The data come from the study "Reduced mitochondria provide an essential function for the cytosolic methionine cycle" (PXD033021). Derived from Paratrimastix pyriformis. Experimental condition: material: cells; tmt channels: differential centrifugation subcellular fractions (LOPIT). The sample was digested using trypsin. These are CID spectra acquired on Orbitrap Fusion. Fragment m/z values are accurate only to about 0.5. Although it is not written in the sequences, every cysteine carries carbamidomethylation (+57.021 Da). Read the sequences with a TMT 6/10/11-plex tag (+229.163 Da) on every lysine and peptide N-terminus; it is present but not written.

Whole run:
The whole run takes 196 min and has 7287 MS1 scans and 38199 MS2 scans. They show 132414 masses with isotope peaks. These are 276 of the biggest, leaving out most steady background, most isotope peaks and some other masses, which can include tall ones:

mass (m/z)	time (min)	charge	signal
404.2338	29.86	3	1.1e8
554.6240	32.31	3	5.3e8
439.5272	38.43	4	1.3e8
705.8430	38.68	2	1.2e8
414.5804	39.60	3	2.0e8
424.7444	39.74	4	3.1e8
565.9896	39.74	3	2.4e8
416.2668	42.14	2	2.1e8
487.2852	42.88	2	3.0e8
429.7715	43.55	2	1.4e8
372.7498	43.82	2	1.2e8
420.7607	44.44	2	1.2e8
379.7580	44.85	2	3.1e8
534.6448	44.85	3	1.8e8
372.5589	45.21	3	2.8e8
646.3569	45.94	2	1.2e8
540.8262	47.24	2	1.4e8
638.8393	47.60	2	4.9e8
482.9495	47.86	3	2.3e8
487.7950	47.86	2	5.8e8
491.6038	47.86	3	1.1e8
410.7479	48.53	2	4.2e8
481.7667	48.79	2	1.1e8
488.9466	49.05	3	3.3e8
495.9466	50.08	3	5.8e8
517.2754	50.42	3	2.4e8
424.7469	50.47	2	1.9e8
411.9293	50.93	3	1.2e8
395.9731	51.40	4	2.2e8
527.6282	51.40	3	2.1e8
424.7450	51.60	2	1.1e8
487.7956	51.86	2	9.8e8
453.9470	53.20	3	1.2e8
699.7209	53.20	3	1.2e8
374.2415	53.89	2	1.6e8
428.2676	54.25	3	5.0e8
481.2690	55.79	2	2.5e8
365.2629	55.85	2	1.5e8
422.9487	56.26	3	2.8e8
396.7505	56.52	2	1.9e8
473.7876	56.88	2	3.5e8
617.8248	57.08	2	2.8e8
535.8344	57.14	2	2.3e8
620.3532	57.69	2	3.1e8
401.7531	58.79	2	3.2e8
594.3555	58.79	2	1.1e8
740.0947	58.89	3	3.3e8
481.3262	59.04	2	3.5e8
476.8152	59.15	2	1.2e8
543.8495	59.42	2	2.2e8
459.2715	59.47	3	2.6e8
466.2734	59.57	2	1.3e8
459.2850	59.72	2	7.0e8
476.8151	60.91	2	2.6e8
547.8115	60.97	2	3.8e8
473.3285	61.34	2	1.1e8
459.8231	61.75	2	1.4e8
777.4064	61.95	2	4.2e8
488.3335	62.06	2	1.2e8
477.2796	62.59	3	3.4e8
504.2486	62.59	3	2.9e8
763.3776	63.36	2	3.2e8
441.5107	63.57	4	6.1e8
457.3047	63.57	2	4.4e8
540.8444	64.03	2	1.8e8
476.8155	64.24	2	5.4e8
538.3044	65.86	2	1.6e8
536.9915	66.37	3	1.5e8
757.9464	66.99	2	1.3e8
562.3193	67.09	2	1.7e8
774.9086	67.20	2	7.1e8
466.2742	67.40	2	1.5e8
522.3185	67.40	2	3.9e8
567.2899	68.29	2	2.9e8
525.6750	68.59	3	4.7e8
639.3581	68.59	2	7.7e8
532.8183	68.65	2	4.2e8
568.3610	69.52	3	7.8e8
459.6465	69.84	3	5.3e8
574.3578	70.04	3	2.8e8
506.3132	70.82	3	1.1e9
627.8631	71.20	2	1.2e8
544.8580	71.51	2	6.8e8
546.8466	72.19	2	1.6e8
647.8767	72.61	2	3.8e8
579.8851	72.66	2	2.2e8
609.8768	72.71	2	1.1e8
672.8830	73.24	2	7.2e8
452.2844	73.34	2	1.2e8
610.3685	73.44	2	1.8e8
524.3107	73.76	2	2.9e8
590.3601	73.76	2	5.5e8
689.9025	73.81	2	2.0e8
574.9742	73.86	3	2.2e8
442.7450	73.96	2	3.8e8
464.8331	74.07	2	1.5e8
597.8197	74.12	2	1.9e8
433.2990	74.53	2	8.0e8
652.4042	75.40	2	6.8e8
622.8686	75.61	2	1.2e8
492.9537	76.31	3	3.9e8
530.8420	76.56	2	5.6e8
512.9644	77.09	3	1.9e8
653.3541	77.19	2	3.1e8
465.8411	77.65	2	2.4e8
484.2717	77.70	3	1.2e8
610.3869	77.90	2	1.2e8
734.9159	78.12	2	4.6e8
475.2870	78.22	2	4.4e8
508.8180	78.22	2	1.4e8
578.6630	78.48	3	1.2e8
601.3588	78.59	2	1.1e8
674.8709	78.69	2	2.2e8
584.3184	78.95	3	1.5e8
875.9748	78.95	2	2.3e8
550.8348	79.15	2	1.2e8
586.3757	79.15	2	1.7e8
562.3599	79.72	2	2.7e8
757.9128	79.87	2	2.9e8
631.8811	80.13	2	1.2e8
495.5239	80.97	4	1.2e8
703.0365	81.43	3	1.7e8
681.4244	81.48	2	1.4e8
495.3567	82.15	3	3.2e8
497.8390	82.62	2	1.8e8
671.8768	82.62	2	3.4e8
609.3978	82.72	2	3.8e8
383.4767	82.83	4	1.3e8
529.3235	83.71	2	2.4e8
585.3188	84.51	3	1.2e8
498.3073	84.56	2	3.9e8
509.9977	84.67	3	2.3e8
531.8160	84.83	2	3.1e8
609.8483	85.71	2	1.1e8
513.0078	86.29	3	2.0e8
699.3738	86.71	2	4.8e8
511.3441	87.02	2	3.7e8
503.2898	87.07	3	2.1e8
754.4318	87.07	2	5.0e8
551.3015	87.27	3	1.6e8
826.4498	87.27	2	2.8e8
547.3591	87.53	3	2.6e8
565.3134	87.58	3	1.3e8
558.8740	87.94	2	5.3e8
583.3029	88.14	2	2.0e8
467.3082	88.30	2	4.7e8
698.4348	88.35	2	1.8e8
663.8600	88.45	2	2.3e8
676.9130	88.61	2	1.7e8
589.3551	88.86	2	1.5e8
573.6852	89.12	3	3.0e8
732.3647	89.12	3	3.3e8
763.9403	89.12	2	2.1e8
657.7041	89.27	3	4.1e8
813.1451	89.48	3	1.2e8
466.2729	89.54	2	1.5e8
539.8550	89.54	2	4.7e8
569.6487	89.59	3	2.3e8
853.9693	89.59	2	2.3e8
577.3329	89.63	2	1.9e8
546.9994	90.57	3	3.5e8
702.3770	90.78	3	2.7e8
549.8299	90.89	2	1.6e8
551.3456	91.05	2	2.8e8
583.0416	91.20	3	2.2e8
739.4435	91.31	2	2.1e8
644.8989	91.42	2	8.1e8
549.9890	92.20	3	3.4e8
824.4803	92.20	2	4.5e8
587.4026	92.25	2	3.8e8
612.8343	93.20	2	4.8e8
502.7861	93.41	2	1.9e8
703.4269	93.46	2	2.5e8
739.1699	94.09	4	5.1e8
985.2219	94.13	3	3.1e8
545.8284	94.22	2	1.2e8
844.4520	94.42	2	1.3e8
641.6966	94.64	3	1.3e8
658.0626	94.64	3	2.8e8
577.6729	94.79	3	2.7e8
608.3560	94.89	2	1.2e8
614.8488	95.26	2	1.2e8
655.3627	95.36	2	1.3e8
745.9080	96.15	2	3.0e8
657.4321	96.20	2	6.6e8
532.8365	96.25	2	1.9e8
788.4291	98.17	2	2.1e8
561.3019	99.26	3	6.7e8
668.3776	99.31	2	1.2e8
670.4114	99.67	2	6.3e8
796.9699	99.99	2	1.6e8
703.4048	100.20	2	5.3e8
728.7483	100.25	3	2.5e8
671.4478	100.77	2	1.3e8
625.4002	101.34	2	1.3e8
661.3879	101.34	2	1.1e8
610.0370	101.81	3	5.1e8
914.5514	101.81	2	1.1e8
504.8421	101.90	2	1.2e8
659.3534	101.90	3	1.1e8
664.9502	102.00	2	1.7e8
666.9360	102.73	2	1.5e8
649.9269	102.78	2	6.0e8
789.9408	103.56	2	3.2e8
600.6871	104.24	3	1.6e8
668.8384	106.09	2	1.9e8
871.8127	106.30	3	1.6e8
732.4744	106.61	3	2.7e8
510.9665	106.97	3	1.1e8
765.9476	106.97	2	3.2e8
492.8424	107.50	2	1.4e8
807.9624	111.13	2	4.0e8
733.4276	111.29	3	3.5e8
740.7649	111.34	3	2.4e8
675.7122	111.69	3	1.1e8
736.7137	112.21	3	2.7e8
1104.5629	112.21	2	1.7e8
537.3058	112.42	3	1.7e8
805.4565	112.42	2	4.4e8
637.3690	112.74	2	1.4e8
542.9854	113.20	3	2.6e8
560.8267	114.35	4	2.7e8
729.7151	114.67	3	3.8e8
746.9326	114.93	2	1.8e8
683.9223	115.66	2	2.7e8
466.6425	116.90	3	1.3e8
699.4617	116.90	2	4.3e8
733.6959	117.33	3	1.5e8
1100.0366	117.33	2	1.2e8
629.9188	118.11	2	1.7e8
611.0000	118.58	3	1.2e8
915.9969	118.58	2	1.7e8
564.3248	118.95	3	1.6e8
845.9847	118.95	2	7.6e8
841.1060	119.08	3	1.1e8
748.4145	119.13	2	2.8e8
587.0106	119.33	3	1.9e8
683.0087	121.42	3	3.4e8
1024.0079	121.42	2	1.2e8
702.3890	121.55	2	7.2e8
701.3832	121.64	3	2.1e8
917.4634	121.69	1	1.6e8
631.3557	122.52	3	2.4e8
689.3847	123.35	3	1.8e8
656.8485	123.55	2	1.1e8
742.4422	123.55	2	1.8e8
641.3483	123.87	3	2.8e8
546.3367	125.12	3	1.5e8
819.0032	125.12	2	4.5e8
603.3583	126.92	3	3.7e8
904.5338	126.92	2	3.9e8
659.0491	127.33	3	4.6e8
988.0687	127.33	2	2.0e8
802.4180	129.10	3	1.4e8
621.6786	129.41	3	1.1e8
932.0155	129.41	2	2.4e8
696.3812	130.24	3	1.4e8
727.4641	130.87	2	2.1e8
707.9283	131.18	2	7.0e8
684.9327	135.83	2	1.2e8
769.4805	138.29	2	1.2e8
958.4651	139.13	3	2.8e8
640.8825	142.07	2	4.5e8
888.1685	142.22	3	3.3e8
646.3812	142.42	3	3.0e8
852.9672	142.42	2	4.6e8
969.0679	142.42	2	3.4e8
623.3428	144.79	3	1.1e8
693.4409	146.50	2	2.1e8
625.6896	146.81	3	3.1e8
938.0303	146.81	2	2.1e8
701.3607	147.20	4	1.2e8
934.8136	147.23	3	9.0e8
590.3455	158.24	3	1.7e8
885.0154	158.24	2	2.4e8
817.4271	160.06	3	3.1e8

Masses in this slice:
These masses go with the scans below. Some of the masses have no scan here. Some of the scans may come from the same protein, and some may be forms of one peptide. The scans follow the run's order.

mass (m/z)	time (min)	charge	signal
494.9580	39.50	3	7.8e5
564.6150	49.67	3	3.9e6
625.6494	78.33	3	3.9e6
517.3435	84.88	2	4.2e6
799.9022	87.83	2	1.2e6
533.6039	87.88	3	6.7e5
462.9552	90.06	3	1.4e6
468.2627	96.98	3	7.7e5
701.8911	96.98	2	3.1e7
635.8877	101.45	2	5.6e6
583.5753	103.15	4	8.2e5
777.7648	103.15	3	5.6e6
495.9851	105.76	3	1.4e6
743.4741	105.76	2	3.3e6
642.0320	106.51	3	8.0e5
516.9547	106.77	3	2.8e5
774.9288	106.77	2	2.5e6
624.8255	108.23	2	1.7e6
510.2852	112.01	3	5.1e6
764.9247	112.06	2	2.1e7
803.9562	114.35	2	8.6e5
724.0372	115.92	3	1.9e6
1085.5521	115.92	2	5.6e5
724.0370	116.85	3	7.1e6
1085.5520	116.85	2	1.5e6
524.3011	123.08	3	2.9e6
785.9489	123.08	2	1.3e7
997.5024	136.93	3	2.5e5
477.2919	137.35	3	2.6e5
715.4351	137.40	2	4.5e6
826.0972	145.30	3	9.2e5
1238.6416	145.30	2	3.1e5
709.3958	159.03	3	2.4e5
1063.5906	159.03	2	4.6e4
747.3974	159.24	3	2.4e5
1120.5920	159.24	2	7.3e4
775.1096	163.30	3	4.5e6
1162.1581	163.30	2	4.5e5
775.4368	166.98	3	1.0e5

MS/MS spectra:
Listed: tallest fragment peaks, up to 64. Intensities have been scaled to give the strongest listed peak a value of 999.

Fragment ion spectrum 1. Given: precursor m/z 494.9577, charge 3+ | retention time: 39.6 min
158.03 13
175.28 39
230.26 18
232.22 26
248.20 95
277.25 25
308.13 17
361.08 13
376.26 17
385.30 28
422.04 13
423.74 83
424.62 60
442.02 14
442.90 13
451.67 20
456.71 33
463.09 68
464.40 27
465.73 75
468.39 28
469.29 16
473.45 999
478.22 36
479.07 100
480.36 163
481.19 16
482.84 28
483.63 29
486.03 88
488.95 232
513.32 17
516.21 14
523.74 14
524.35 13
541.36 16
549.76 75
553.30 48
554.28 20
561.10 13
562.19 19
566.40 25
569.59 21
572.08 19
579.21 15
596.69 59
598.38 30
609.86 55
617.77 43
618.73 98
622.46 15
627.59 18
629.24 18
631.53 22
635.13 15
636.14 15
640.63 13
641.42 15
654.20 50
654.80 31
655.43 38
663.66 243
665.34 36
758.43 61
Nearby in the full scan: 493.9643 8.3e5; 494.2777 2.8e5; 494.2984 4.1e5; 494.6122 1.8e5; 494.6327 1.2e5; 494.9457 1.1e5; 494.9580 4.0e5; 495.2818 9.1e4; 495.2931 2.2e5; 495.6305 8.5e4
Putative peptide: RATPTSSPAPIR
Estimated probability: 90%
Explained peaks:
ion	m/z
y1 +R	175.28
y3 +PI	385.30
y5 +PA	553.30
b10++	598.38
precursor-H2O+++	488.95
y5 isotope	554.28

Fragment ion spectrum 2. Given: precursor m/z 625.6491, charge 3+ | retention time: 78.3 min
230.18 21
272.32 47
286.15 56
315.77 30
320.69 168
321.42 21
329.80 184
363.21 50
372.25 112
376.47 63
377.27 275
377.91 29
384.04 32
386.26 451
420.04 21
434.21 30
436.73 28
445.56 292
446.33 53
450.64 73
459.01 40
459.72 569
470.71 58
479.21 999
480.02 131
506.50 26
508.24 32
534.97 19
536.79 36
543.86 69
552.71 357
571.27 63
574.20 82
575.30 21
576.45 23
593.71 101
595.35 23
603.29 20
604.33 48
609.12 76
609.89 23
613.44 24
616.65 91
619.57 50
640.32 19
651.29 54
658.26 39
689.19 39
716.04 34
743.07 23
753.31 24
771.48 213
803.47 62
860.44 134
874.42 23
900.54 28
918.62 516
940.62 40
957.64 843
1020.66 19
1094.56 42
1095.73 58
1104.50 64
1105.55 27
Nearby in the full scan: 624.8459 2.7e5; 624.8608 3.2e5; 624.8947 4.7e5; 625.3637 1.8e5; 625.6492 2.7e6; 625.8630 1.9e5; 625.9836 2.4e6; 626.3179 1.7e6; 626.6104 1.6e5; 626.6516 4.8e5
Putative peptide: FGHSLFPGNDEAQAR
Estimated probability: 99%
Explained peaks:
ion	m/z
y4	445.56
y5 +E	574.20
y7 +ND	803.47
y8 +G	860.44
y9 +P	957.64
y9++	479.21
y10 +F	1104.50
y10++	552.71
b1 +F	377.27
b2 +G	434.21
b3 +H	571.27
b4 +S	658.26
b4++	329.80
b5 +L	771.48
b5++	386.26
b6 +F	918.62
b6++	459.72
b9++ +PGN	593.71
b11++ +DE	716.04
b4-H2O++	320.69
b6-H2O	900.54
y5 isotope	575.30
y10 isotope	1105.55

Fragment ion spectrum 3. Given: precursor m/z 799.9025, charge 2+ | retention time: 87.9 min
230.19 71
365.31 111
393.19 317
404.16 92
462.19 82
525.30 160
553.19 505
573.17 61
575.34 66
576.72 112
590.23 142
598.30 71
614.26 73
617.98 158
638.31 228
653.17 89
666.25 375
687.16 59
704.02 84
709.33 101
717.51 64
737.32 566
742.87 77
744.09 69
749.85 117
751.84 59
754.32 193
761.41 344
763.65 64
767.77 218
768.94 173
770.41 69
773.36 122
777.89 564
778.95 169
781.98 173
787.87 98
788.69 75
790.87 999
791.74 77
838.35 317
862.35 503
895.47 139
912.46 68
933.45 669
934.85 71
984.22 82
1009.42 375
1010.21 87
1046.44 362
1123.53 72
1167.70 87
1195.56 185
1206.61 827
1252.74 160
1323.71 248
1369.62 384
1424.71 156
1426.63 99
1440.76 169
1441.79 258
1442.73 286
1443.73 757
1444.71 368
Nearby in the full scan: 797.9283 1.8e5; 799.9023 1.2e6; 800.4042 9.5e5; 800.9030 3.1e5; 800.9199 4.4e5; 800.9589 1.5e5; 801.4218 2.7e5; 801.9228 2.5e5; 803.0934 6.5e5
Putative peptide: YCLATGNWGATR
Estimated probability: 99%
Explained peaks:
ion	m/z
y4	404.16
y5 +W	590.23
y7 +GN	761.41
y8 +T	862.35
y9 +A	933.45
y10 +L	1046.44
y11 +C	1206.61
b1 +Y	393.19
b2 +C	553.19
b3 +L	666.25
b4 +A	737.32
b5 +T	838.35
b6 +G	895.47
b7 +N	1009.42
b8 +W	1195.56
b10 +GA	1323.71
b11 +T	1424.71
y5-NH3	573.17
y6-NH3	687.16
a1	365.31
a2	525.30
a3	638.31
a4	709.33
precursor-H2O++	790.87

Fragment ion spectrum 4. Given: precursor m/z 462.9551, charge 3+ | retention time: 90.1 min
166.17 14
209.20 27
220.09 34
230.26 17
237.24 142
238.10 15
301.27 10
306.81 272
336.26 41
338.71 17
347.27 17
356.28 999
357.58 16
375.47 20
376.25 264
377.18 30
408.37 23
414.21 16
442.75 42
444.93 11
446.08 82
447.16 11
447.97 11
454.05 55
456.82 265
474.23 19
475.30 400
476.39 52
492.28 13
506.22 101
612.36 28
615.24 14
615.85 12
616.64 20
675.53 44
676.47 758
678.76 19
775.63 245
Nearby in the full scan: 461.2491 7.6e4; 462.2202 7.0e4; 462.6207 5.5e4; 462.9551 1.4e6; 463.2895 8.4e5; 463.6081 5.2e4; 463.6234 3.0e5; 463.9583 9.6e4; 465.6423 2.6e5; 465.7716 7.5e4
Putative peptide: ALFDVHVK
Estimated probability: 99%
Explained peaks:
ion	m/z
y1 +K	376.25
y2 +V	475.30
y3 +H	612.36
y3++	306.81
y4++ +V	356.28
b4	676.47
b5 +V	775.63
b6++ +H	456.82
b7++ +V	506.22
y1 isotope	377.18
y2 isotope	476.39

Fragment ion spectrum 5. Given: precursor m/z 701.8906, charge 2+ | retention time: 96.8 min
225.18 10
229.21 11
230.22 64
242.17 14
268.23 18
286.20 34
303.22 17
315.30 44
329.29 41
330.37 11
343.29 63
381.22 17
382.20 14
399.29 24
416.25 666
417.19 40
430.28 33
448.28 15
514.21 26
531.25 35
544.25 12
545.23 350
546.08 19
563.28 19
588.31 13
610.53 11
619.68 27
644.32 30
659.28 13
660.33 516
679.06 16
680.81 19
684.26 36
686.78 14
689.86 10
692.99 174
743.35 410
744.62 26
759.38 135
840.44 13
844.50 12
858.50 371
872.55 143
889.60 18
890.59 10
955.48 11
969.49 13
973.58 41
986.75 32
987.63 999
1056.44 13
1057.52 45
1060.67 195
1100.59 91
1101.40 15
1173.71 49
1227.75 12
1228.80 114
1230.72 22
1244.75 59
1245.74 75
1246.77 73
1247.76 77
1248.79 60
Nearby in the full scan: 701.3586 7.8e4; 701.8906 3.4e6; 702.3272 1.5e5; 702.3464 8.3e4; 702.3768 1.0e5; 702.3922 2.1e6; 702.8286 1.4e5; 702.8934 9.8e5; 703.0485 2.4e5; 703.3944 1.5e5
Putative peptide: LSDDVIDIQR
Estimated probability: 99%
Explained peaks:
ion	m/z
y3 +IQR	416.25
y4 +D	531.25
y5 +I	644.32
y6 +V	743.35
y7 +D	858.50
y8 +D	973.58
y9 +S	1060.67
b1 +L	343.29
b2 +S	430.28
b3 +D	545.23
b4 +D	660.33
b5 +V	759.38
b6 +I	872.55
b7 +D	987.63
b8 +I	1100.59
b9 +Q	1228.80
y2-NH3	286.20
y3-NH3	399.29
y4-NH3	514.21
a1	315.30
precursor-H2O++	692.99
y3 isotope	417.19
b3 isotope	546.08
b8 isotope	1101.40

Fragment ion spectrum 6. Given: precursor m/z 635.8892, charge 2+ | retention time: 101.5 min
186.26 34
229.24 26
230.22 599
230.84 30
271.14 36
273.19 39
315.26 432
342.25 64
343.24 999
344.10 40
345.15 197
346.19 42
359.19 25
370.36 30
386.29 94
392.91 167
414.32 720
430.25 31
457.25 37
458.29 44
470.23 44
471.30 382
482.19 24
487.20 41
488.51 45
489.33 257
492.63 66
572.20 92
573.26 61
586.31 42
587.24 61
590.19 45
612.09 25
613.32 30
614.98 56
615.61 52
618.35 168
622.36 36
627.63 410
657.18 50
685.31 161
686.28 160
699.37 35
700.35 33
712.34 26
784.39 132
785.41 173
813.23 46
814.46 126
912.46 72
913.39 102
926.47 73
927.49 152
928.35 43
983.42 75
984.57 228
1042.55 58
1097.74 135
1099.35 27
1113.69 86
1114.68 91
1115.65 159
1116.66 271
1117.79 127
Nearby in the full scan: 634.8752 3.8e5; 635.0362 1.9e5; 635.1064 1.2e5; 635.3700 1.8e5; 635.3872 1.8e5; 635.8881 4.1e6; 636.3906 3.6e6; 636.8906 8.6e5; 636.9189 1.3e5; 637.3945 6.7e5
Putative peptide: DLNLVQAIR
Estimated probability: 90%
Explained peaks:
ion	m/z
y3 +AIR	359.19
y4 +Q	487.20
y5 +V	586.31
y6 +L	699.37
y8 +LN	926.47
b1 +D	345.15
b2 +L	458.29
b3 +N	572.20
b4 +L	685.31
b5 +V	784.39
b6 +Q	912.46
b7 +A	983.42
y2-NH3	271.14
y4-NH3	470.23
a2	430.25
precursor-NH3++	627.63

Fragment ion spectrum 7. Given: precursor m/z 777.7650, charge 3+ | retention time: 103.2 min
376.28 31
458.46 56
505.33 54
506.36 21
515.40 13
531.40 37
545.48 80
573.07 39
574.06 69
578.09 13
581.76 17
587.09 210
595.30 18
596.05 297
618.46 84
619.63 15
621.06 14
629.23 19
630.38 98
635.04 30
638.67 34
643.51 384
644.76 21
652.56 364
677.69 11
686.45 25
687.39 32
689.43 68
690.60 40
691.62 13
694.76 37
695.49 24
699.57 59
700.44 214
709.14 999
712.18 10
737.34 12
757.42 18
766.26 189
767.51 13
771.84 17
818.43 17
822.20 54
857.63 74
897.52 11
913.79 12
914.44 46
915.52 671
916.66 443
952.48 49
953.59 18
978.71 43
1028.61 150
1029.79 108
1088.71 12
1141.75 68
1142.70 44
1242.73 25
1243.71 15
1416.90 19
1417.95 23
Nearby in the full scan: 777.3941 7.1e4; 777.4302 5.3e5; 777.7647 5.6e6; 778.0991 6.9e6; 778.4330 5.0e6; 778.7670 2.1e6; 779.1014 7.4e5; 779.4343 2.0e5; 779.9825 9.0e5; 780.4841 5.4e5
Putative peptide: CLAYTNHTILPEALEK
Estimated probability: 99%
Explained peaks:
ion	m/z
y1 +K	376.28
y2 +E	505.33
y3 +L	618.46
y4 +A	689.43
y6 +PE	915.52
y6++	458.46
y7 +L	1028.61
y8 +I	1141.75
y9 +T	1242.73
b4	737.34
b6 +TN	952.48
b7++ +H	545.48
b8++ +T	596.05
b9++ +I	652.56
b10++ +L	709.14
b12++ +PE	822.20
b13++ +A	857.63
b15++ +LE	978.71
b9-H2O++	643.51
b8-H2O++ or y13+++	587.09
y2 isotope	506.36
y3 isotope	619.63
y6 isotope	916.66
b6 isotope	953.59
y7 isotope	1029.79
y8 isotope	1142.70
y9 isotope	1243.71

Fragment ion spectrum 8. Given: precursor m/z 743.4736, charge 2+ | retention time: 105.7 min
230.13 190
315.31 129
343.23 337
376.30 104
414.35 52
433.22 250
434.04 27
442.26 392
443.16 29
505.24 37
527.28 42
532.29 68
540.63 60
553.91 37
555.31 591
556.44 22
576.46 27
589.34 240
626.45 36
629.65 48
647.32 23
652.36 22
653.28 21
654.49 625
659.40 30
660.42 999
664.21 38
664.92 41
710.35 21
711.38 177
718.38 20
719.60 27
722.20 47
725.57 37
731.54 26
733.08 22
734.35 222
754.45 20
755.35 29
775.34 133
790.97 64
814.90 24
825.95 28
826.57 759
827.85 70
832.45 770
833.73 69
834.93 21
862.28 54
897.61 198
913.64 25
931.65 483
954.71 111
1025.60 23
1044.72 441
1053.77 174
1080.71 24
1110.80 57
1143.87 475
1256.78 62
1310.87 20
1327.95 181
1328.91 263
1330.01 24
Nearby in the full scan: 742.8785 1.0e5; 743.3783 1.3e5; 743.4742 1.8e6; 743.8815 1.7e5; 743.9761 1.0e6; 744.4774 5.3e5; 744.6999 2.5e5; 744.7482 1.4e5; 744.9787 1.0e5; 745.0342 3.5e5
Putative peptide: IVLVGDAGVGK
Estimated probability: 99%
Explained peaks:
ion	m/z
y1 +K	376.30
y2 +G	433.22
y3 +V	532.29
y4 +G	589.34
y5 +A	660.42
y6 +D	775.34
y7 +G	832.45
y8 +V	931.65
y9 +L	1044.72
y10 +V	1143.87
b1 +I	343.23
b2 +V	442.26
b3 +L	555.31
b4 +V	654.49
b5 +G	711.38
b6 +D	826.57
b7 +A	897.61
b8 +G	954.71
b9 +V	1053.77
b10 +G	1110.80
y8-H2O	913.64
a1	315.31
a2	414.35
a3	527.28
a4	626.45
precursor-H2O++	734.35
y2 isotope	434.04
b2 isotope	443.16
b3 isotope	556.44

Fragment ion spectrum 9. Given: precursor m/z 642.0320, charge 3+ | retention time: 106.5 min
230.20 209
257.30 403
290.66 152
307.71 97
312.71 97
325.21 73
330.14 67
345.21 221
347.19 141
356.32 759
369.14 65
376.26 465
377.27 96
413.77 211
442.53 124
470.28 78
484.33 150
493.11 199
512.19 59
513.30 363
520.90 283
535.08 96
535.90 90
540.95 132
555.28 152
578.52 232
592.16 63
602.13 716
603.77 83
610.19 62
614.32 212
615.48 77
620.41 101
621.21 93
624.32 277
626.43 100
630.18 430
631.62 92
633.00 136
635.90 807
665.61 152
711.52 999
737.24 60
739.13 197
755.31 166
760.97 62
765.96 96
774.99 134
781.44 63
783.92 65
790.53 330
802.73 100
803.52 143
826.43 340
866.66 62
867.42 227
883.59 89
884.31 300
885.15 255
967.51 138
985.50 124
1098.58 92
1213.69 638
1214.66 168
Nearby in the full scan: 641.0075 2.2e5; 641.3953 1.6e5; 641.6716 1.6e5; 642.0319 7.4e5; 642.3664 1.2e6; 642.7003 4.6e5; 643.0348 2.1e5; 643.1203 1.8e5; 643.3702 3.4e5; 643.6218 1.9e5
Putative peptide: DPLSLETLDPTHK
Estimated probability: 99%
Explained peaks:
ion	m/z
y1 +K	376.26
y2 +H	513.30
y2++	257.30
y3 +T	614.32
y3++	307.71
y4 +P	711.52
y4++	356.32
y5 +D	826.43
y5++	413.77
y6++ +L	470.28
y7++ +T	520.90
y12++	790.53
b1 +D	345.21
b3 +PL	555.28
b5 +SL	755.31
b7 +ET	985.50
b7++	493.11
b8 +L	1098.58
b9 +D	1213.69
b12++ +PTH	774.99
y9-H2O++	633.00
y12-H2O++	781.44
b4-H2O	624.32
b7-H2O	967.51
b7-H2O++	484.33
b8-H2O++	540.95
b12-H2O++	765.96
precursor-H2O+++	635.90
y1 isotope	377.27
y3 isotope	615.48
b9 isotope	1214.66

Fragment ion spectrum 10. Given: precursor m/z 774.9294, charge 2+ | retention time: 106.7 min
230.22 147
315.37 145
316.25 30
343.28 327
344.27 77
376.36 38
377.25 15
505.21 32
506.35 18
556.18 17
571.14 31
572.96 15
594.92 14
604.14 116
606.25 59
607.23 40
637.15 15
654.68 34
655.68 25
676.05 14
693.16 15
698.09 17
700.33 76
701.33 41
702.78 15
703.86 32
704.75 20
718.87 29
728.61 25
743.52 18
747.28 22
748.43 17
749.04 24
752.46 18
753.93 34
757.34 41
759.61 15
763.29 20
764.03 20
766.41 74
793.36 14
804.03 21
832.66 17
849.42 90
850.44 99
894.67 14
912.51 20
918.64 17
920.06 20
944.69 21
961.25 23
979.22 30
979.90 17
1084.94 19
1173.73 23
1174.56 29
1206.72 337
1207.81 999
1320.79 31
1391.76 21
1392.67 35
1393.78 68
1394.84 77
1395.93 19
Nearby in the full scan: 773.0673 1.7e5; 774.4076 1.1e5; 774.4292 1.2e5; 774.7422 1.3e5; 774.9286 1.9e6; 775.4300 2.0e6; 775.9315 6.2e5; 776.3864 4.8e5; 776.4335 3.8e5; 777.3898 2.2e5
Putative peptide: IPMEGWTEK
Estimated probability: 99%
Explained peaks:
ion	m/z
y1 +K	376.36
y2 +E	505.21
y3 +T	606.25
y5 +GW	849.42
y8 +PME	1206.72
y8++	604.14
b1 +I	343.28
b3 +PM	571.14
b4 +E	700.33
b5 +G	757.34
b8 +WTE	1173.73
a1	315.37
b4 isotope	701.33

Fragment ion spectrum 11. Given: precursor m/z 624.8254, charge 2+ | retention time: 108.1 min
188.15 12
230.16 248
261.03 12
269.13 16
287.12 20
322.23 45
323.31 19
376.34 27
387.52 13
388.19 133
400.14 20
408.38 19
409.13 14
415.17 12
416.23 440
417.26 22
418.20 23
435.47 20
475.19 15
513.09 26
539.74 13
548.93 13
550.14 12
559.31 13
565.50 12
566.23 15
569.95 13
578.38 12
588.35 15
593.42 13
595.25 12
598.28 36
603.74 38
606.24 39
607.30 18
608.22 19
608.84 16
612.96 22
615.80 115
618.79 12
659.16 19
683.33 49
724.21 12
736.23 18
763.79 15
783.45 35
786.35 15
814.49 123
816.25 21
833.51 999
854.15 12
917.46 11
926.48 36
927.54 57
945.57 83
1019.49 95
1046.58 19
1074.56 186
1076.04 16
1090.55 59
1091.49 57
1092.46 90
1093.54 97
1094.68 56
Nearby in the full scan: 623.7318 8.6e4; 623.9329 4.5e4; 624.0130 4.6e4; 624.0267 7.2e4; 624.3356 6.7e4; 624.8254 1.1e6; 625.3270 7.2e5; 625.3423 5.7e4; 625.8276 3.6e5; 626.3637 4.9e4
Putative peptide: WPIGMMER
Estimated probability: 99%
Explained peaks:
ion	m/z
y3 +MER	435.47
y7	833.51
b1 +W	416.23
b2 +P	513.09
b4 +IG	683.33
b5 +M	814.49
b6 +M	945.57
b7 +E	1074.56
y3-NH3	418.20
y5-NH3	606.24
y7-NH3	816.25
b6-H2O	927.54
a1	388.19
a3	598.28
precursor-H2O++	615.80
y5-NH3 isotope	607.30

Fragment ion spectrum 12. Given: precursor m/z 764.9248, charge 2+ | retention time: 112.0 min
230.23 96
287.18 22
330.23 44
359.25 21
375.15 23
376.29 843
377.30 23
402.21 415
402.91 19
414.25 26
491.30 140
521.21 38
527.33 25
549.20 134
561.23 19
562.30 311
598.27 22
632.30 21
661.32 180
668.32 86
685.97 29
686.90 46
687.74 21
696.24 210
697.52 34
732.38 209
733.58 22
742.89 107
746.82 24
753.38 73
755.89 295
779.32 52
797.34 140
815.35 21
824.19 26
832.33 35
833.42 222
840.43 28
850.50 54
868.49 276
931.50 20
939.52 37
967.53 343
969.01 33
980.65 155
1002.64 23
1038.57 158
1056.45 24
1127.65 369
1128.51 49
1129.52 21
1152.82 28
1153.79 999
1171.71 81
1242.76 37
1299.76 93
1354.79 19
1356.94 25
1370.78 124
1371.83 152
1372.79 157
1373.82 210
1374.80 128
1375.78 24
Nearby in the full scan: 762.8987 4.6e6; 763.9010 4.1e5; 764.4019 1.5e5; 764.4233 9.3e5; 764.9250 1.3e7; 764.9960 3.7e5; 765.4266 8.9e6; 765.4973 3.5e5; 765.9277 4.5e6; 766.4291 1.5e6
Putative peptide: GDFFTAVADK
Estimated probability: 99%
Explained peaks:
ion	m/z
y1 +K	376.29
y2 +D	491.30
y3 +A	562.30
y4 +V	661.32
y5 +A	732.38
y6 +T	833.42
y7 +F	980.65
y8 +F	1127.65
y9 +D	1242.76
b1 +G	287.18
b2 +D	402.21
b3 +F	549.20
b4 +F	696.24
b5 +T	797.34
b6 +A	868.49
b7 +V	967.53
b8 +A	1038.57
b9 +D	1153.79
y1-NH3	359.25
y6-H2O	815.35
b5-H2O	779.32
b6-H2O	850.50
a3	521.21
a4	668.32
a6	840.43
a7	939.52
precursor-H2O++	755.89
y1 isotope	377.30
y5 isotope	733.58
y8 isotope	1128.51

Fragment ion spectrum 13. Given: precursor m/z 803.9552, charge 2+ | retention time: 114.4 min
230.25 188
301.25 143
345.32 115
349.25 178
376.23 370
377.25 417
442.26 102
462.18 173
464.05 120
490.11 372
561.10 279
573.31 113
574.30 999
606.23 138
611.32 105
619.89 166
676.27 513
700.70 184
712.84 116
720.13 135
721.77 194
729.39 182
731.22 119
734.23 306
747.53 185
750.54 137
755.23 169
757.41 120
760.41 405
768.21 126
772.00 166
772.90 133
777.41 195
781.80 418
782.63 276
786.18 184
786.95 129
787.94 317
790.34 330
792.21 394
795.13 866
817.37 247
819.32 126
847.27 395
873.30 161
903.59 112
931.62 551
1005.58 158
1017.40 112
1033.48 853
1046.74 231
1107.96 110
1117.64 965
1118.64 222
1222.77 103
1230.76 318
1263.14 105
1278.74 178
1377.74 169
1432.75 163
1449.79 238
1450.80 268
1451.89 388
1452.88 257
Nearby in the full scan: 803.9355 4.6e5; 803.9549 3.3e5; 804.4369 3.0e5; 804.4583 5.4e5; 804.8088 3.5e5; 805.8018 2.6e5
Putative peptide: DFNQLWPTK
Estimated probability: 98%
Explained peaks:
ion	m/z
y1 +K	376.23
y3 +PT	574.30
y4 +W	760.41
b3 +DFN	606.23
b4 +Q	734.23
b5 +L	847.27
b6 +W	1033.48
precursor-H2O++	795.13

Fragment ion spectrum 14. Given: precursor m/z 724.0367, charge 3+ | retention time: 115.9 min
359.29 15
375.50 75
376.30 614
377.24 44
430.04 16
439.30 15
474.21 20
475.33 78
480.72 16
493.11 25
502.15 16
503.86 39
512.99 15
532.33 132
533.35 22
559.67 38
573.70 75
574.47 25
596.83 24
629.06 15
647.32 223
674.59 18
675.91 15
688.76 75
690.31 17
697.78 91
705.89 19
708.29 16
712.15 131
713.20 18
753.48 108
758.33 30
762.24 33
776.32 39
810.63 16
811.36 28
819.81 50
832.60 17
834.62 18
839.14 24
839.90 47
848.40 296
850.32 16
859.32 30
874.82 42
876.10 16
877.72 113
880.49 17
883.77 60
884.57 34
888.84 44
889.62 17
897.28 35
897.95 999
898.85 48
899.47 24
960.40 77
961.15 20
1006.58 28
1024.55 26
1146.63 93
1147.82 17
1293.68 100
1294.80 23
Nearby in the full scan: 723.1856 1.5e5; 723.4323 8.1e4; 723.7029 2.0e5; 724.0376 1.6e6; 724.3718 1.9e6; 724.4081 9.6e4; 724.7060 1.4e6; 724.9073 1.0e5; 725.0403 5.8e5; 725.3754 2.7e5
Putative peptide: WNSTNQWFTEN[Deamidated]GVK
Estimated probability: 99%
Explained peaks:
ion	m/z
y1 +K	376.30
y2 +V	475.33
y3 +G	532.33
y5 +EN[Deamidated]	776.32
y7 +FT	1024.55
b6	960.40
b7 +W	1146.63
b7++	573.70
b8 +F	1293.68
b9++ +T	697.78
b11++ +EN[Deamidated]	819.81
b12++ +G	848.40
b13++ +V	897.95
y5-H2O	758.33
y7-H2O	1006.58
b10-H2O++	753.48
y4 or b8++	647.32
y13++ or y6	877.72
y1 isotope	377.24
y3 isotope	533.35
b7 isotope	1147.82
b8 isotope	1294.80

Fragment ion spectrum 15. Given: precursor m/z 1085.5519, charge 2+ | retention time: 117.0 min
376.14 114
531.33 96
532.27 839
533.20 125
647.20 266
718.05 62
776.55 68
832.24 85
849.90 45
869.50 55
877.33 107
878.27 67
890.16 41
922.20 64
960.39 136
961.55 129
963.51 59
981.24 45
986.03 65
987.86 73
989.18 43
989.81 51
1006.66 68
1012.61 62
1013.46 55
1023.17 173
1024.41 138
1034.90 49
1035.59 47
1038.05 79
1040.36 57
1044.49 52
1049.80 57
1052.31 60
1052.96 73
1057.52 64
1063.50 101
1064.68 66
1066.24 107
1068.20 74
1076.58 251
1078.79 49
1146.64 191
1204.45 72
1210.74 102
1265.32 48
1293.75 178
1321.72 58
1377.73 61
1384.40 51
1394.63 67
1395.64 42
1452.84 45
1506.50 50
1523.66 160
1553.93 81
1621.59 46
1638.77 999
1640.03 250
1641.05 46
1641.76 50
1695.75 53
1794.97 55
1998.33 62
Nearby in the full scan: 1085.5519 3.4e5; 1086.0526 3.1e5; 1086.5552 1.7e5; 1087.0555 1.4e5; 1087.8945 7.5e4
The same neutral mass as scan 14, at another charge. Recurring here: scan 14's b6, b7, b8, y1, y3 and y5.
Putative peptide: WNSTNQWFTEN[Deamidated]GVK
Estimated probability: 99%
Explained peaks:
ion	m/z
y1 +K	376.14
y3 +GV	532.27
y4 +N[Deamidated]	647.20
y5 +E	776.55
y6 +T	877.33
y8 +WF	1210.74
y10 +NQ	1452.84
y11 +T	1553.93
b5	832.24
b6 +Q	960.39
b7 +W	1146.64
b8 +F	1293.75
b9 +T	1394.63
b10 +E	1523.66
b11 +N[Deamidated]	1638.77
b12 +G	1695.75
b13 +V	1794.97
y7-H2O	1006.66
y9-NH3	1321.72
b9-NH3	1377.73
b10-NH3	1506.50
b11-NH3	1621.59
precursor-H2O++	1076.58
y3 isotope	533.20
y6 isotope	878.27
b9 isotope	1395.64

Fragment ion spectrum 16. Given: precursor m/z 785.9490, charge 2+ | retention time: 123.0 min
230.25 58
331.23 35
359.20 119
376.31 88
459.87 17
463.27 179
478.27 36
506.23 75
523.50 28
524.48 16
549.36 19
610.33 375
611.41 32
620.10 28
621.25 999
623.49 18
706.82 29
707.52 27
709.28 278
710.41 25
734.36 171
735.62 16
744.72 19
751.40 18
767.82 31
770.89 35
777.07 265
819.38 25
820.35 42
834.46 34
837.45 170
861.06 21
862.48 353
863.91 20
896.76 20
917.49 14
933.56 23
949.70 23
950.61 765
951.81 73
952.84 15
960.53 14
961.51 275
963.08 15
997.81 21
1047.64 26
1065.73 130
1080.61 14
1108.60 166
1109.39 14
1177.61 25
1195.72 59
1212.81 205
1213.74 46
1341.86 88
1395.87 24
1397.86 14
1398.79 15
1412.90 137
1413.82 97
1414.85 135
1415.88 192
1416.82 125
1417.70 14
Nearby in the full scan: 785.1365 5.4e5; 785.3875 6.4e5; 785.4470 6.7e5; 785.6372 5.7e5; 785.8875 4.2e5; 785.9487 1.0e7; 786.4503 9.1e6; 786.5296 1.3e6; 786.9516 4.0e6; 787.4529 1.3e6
Putative peptide: EFDLQVFSK
Estimated probability: 99%
Explained peaks:
ion	m/z
y1 +K	376.31
y2 +S	463.27
y3 +F	610.33
y4 +V	709.28
y5 +Q	837.45
y6 +L	950.61
y7 +D	1065.73
y8 +F	1212.81
b1 +E	359.20
b2 +F	506.23
b3 +D	621.25
b4 +L	734.36
b5 +Q	862.48
b6 +V	961.51
b7 +F	1108.60
y7-H2O	1047.64
b8-H2O	1177.61
a1	331.23
a2	478.27
a5	834.46
precursor-H2O++	777.07
y3 isotope	611.41
y4 isotope	710.41
y8 isotope	1213.74

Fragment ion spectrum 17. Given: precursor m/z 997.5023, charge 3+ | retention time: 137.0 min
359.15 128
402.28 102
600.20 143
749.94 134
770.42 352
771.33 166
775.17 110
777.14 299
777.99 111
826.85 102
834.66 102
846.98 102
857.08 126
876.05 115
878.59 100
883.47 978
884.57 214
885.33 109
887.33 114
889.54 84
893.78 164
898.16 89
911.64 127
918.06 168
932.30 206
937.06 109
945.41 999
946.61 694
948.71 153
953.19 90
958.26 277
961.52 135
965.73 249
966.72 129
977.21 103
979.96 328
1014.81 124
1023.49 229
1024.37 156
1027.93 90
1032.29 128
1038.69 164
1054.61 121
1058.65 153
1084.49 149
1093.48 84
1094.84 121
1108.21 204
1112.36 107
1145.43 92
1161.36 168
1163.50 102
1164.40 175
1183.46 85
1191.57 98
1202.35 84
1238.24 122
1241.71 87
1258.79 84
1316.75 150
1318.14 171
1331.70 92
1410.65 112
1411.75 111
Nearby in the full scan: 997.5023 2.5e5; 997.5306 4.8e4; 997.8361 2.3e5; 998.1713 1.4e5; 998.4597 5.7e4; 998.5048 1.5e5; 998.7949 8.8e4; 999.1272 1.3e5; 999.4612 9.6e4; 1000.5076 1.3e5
Putative peptide: GDVVGLLPNFQQ[Deamidated]SAGSGGMPAPYSASPR
Estimated probability: 45%
Lower-ranked matches: GDVVGLLPNFQ[Deamidated]QSAGSGGMPAPYSASPR (30%)
Explained peaks for the leading candidate:
ion	m/z
y3 +SPR	359.15
y9	945.41
y21++	1054.61
b2 +GD	402.28
b4 +VV	600.20
b6 +GL	770.42
b7 +L	883.47
b10 +PNF	1241.71
b18++	958.26
b19++ +M	1023.49
b25++	1316.75
b6 isotope	771.33
b7 isotope	884.57
y9 isotope	946.61

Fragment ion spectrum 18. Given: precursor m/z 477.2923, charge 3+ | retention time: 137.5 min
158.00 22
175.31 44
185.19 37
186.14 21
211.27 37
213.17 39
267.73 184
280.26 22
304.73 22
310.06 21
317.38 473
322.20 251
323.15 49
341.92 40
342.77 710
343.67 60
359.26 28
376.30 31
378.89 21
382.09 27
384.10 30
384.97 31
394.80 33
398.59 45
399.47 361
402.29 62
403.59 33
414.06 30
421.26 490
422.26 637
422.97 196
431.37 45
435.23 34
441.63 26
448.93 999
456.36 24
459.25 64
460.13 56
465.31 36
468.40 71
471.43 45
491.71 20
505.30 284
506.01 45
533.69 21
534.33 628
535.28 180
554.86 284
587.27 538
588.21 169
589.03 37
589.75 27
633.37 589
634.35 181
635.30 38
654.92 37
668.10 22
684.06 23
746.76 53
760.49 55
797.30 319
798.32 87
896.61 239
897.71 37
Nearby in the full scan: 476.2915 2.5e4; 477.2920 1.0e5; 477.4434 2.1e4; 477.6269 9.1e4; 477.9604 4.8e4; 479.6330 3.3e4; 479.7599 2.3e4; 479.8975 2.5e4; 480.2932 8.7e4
Putative peptide: EDIPIVIVFR
Estimated probability: 99%
Explained peaks:
ion	m/z
y2 +FR	322.20
y3 +V	421.26
y4 +I	534.33
y4++	267.73
y5 +V	633.37
y5++	317.38
y7++ +PI	422.26
b1 +E	359.26
b3 +DI	587.27
b4++ +P	342.77
b5 +I	797.30
b5++	399.47
b6 +V	896.61
b6++	448.93
b7++ +I	505.30
b8++ +V	554.86
y4 isotope	535.28
b3 isotope	588.21
y5 isotope	634.35
b5 isotope	798.32
b6 isotope	897.71

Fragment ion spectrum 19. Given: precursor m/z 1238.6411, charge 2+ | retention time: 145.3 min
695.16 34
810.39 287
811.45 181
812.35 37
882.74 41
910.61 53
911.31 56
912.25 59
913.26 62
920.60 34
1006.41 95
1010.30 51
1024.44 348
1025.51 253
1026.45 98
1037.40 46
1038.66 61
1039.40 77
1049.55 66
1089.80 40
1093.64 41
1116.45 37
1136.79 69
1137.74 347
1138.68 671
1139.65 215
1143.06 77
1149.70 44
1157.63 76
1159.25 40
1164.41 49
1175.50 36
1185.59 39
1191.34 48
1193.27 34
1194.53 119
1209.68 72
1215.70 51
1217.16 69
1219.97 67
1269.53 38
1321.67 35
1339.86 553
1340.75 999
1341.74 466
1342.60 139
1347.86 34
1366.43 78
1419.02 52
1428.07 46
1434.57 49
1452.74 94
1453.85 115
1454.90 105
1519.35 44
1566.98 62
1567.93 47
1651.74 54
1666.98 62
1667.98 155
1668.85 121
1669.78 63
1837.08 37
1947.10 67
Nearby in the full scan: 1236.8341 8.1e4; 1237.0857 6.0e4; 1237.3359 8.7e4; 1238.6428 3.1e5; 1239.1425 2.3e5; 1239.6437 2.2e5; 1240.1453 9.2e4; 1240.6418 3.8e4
Putative peptide: ACAYDTLIPGFGTYNTLTLR
Estimated probability: 90%
Explained peaks:
ion	m/z
y9	1038.66
y10 +F	1185.59
y12 +PG	1339.86
y13 +I	1452.74
y15 +TL	1666.98
b4	695.16
b5 +D	810.39
b6 +T	911.31
b7 +L	1024.44
b8 +I	1137.74
y12-H2O	1321.67
b7-H2O	1006.41
b5 isotope	811.45
b7 isotope	1025.51

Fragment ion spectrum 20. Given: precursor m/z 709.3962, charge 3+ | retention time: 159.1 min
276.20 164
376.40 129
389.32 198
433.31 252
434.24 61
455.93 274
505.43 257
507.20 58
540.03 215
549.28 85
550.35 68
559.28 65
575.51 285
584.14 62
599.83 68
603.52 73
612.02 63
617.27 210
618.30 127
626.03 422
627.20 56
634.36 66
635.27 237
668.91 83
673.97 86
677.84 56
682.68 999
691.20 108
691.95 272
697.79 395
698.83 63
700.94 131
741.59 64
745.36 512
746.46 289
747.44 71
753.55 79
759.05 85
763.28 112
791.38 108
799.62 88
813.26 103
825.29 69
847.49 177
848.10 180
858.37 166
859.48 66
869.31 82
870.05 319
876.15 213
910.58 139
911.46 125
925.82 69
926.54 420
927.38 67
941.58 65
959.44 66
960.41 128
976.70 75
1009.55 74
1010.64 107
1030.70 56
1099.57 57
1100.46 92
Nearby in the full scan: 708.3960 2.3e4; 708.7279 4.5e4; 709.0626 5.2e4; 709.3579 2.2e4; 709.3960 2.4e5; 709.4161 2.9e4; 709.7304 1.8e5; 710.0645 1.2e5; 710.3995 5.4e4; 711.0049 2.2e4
Putative peptide: QEYLFVSATIQDIITR
Estimated probability: 99%
Explained peaks:
ion	m/z
y2 +TR	276.20
y3 +I	389.32
y5 +DI	617.27
y6 +Q	745.36
y7 +I	858.37
y8 +T	959.44
y9 +A	1030.70
y10++ +S	559.28
y12++ +FV	682.68
b4	763.28
b5 +F	910.58
b6 +V	1009.55
b9++ +SAT	635.27
b12++ +IQD	813.26
b13++ +I	869.31
b15++ +IT	976.70
y8-H2O	941.58
y10-H2O	1099.57
y15-H2O++	876.15
b8-H2O++	575.51
b9-H2O++	626.03
y6 isotope	746.46
y7 isotope	859.48

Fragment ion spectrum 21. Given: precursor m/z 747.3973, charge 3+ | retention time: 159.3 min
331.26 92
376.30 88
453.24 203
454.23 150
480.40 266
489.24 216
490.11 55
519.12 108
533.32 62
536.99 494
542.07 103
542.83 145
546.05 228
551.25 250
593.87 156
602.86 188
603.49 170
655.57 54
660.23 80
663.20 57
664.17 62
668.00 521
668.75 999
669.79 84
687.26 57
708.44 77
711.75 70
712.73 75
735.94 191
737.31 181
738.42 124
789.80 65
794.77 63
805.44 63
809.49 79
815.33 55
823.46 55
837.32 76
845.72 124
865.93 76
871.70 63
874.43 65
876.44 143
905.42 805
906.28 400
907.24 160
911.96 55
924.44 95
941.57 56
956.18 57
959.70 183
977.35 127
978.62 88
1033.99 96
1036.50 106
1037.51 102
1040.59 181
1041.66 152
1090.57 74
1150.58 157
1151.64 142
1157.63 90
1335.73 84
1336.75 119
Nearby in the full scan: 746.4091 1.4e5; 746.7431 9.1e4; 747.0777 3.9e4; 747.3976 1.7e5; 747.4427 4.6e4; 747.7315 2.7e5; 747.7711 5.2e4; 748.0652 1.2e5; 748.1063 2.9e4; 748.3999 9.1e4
Putative peptide: FIDSLATLNMPAWGYGVR
Estimated probability: 99%
Explained peaks:
ion	m/z
y3 +GVR	331.26
y5 +GY	551.25
y6 +W	737.31
y8 +PA	905.42
y8++	453.24
y9 +M	1036.50
y9++	519.12
y10 +N	1150.58
b5	805.44
b6 +A	876.44
b7++ +T	489.24
b8 +L	1090.57
b9++ +N	602.86
b10 +M	1335.73
b10++	668.75
b13++ +PAW	845.72
b14++ +G	874.43
b17++ +YGV	1033.99
y5-H2O	533.32
y15-H2O++	809.49
b9-H2O++	593.87
y8 isotope	906.28
y10 isotope	1151.64

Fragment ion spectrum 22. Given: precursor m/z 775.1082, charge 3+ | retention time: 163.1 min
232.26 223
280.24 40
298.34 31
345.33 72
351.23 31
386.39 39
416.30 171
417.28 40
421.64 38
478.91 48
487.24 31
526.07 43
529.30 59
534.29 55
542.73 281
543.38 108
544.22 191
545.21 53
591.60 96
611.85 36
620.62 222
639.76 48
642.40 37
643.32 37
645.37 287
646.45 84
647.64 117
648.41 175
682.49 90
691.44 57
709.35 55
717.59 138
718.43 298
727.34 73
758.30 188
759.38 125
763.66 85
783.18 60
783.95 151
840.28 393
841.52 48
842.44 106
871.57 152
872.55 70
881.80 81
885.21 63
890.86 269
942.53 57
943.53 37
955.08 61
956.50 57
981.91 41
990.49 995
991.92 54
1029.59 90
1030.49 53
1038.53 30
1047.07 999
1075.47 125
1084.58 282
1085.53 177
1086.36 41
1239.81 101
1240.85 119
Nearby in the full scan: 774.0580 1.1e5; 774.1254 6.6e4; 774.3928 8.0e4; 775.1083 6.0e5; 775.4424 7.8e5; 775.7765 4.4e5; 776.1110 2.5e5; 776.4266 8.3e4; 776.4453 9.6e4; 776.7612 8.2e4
Putative peptide: WLNQANQPLSALITQALGR
Estimated probability: 99%
Explained peaks:
ion	m/z
y2 +GR	232.26
y3 +L	345.33
y5 +QA	544.22
y6 +T	645.37
y8 +LI	871.57
y9 +A	942.53
y10 +S	1029.59
y12 +PL	1239.81
y12++	620.62
b2 +WL	529.30
b3 +N	643.32
b5 +QA	842.44
b6 +N	956.50
b7 +Q	1084.58
b10++ +PLS	691.44
b13++ +ALI	840.28
b14++ +T	890.86
b16++ +QA	990.49
b17++ +L	1047.07
b18++ +G	1075.47
b10-H2O++	682.49
b14-H2O++	881.80
y4 or b1	416.30
y5 isotope	545.21
y6 isotope	646.45
y8 isotope	872.55
y9 isotope	943.53
y10 isotope	1030.49
b7 isotope	1085.53

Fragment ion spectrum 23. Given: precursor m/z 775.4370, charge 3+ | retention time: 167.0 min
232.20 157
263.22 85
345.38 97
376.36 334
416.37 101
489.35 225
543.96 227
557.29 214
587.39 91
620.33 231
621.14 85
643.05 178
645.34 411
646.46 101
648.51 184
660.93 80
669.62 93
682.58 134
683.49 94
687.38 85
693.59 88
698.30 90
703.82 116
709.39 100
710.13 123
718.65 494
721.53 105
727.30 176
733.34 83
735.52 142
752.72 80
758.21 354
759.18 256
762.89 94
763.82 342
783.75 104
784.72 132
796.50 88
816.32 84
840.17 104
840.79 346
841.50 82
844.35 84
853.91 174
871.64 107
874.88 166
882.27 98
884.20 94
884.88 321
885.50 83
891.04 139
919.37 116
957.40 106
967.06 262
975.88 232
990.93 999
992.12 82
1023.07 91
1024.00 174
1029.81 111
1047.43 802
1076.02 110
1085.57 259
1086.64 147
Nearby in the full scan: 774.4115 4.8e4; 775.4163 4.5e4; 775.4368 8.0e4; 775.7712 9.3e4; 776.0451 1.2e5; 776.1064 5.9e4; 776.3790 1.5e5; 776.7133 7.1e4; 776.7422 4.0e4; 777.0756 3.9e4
Relative to scan 22, the neutral mass is about 0.99 Da heavier. Recurring here: scan 22's b14++, b16++, b17++, y2, y6 and y12++.
Putative peptide: WLNQAN[Deamidated]QPLSALITQALGR
Estimated probability: 60%
Lower-ranked matches: WLNQ[Deamidated]ANQPLSALITQALGR (15%); WLNQANQ[Deamidated]PLSALITQALGR (10%); WLN[Deamidated]QANQPLSALITQALGR (10%)
Explained peaks for the leading candidate:
ion	m/z
y2 +GR	232.20
y6	645.34
y7 +I	758.21
y12++	620.33
y16++	841.50
b6	957.40
b7 +Q	1085.57
b9++ +PL	648.51
b11++ +SA	727.30
b12++ +L	783.75
b13++ +I	840.79
b14++ +T	891.04
b16++ +QA	990.93
b17++ +L	1047.43
b11-H2O++	718.65
y6 isotope	646.46
b7 isotope	1086.64

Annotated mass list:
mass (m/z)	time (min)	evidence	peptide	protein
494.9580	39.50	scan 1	RATPTSSPAPIR	Alpha-1,4 glucan phosphorylase (A0ABQ8UUU0)
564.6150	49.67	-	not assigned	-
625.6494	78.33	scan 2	FGHSLFPGNDEAQAR	Glutathione S-transferase 1 (A0ABQ8UQQ1)
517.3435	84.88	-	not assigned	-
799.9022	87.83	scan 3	YCLATGNWGATR	DNA-directed RNA polymerase subunit beta (A0ABQ8UHD9)
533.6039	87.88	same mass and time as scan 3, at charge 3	YCLATGNWGATR	DNA-directed RNA polymerase subunit beta (A0ABQ8UHD9)
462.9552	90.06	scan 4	ALFDVHVK	Alpha-1,4 glucan phosphorylase (A0ABQ8UUU0)
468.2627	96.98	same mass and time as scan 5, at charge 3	LSDDVIDIQR	Alpha-1,4 glucan phosphorylase (A0ABQ8UUU0)
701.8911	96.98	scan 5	LSDDVIDIQR	Alpha-1,4 glucan phosphorylase (A0ABQ8UUU0)
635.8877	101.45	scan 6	DLNLVQAIR	DNA-directed RNA polymerase subunit beta (A0ABQ8UHD9)
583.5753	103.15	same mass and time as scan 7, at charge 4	CLAYTNHTILPEALEK	Alpha-1,4 glucan phosphorylase (A0ABQ8UUU0)
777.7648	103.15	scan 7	CLAYTNHTILPEALEK	Alpha-1,4 glucan phosphorylase (A0ABQ8UUU0)
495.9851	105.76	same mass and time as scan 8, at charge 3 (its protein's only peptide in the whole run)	IVLVGDAGVGK	Mitochondrial Rho GTPase 1 (A0ABQ8UR30) (rests on one peptide)
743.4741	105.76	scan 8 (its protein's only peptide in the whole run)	IVLVGDAGVGK	Mitochondrial Rho GTPase 1 (A0ABQ8UR30) (rests on one peptide)
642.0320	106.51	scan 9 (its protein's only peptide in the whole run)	DPLSLETLDPTHK	Serine/threonine protein kinase (A0ABQ8UU69) (rests on one peptide)
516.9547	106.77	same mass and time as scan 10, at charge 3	IPMEGWTEK	Glutathione S-transferase 1 (A0ABQ8UQQ1)
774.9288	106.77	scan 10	IPMEGWTEK	Glutathione S-transferase 1 (A0ABQ8UQQ1)
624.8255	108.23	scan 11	WPIGMMER	Alpha-1,4 glucan phosphorylase (A0ABQ8UUU0)
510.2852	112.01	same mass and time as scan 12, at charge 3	GDFFTAVADK	Alpha-1,4 glucan phosphorylase (A0ABQ8UUU0)
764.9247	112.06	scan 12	GDFFTAVADK	Alpha-1,4 glucan phosphorylase (A0ABQ8UUU0)
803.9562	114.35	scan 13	DFNQLWPTK	Alpha-1,4 glucan phosphorylase (A0ABQ8UUU0)
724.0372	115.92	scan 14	WNSTNQWFTEN[Deamidated]GVK	Alpha-1,4 glucan phosphorylase (A0ABQ8UUU0)
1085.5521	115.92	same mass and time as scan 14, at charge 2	WNSTNQWFTEN[Deamidated]GVK	Alpha-1,4 glucan phosphorylase (A0ABQ8UUU0)
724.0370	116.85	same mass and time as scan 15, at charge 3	WNSTNQWFTEN[Deamidated]GVK	Alpha-1,4 glucan phosphorylase (A0ABQ8UUU0)
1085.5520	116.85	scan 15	WNSTNQWFTEN[Deamidated]GVK	Alpha-1,4 glucan phosphorylase (A0ABQ8UUU0)
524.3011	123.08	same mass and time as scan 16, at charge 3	EFDLQVFSK	Alpha-1,4 glucan phosphorylase (A0ABQ8UUU0)
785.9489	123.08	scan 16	EFDLQVFSK	Alpha-1,4 glucan phosphorylase (A0ABQ8UUU0)
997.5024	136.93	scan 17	GDVVGLLPNFQQ[Deamidated]SAGSGGMPAPYSASPR (only a guess)	Alpha-1,4 glucan phosphorylase (A0ABQ8UUU0), if the peptide is right
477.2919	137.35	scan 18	EDIPIVIVFR	DNA-directed RNA polymerase subunit beta (A0ABQ8UHD9)
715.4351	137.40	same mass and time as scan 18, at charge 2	EDIPIVIVFR	DNA-directed RNA polymerase subunit beta (A0ABQ8UHD9)
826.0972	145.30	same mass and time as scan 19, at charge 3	ACAYDTLIPGFGTYNTLTLR	Alpha-1,4 glucan phosphorylase (A0ABQ8UUU0)
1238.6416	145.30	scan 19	ACAYDTLIPGFGTYNTLTLR	Alpha-1,4 glucan phosphorylase (A0ABQ8UUU0)
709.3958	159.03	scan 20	QEYLFVSATIQDIITR	Alpha-1,4 glucan phosphorylase (A0ABQ8UUU0)
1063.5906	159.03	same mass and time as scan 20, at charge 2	QEYLFVSATIQDIITR	Alpha-1,4 glucan phosphorylase (A0ABQ8UUU0)
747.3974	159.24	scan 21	FIDSLATLNMPAWGYGVR	Alpha-1,4 glucan phosphorylase (A0ABQ8UUU0)
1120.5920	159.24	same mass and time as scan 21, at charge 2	FIDSLATLNMPAWGYGVR	Alpha-1,4 glucan phosphorylase (A0ABQ8UUU0)
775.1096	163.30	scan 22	WLNQANQPLSALITQALGR	Alpha-1,4 glucan phosphorylase (A0ABQ8UUU0)
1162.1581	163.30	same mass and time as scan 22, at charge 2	WLNQANQPLSALITQALGR	Alpha-1,4 glucan phosphorylase (A0ABQ8UUU0)
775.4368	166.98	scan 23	WLNQAN[Deamidated]QPLSALITQALGR (site uncertain)	Alpha-1,4 glucan phosphorylase (A0ABQ8UUU0)

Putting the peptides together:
- Scans 1, 4, 5, 7, 11, 12, 13, 14, 15, 16, 19, 20, 21, 22 and 23: 13 peptides of Alpha-1,4 glucan phosphorylase (PAPYR_3115, A0ABQ8UUU0). These scans cover residues 15-26, 74-83, 121-134, 197-214, 283-302, 311-329, 355-370, 423-446, 523-531, 544-562 and 616-623 of its 891 residues. Scan 17 may belong here too.
- Scans 2 and 10: 2 peptides of Glutathione S-transferase 1 (PAPYR_2069, A0ABQ8UQQ1). These scans cover residues 61-69 and 102-116 of its 228 residues.
- Scans 3, 6 and 18: 3 peptides of DNA-directed RNA polymerase subunit beta (PAPYR_7509, A0ABQ8UHD9). These scans cover residues 264-273, 427-435 and 445-456 of its 1202 residues.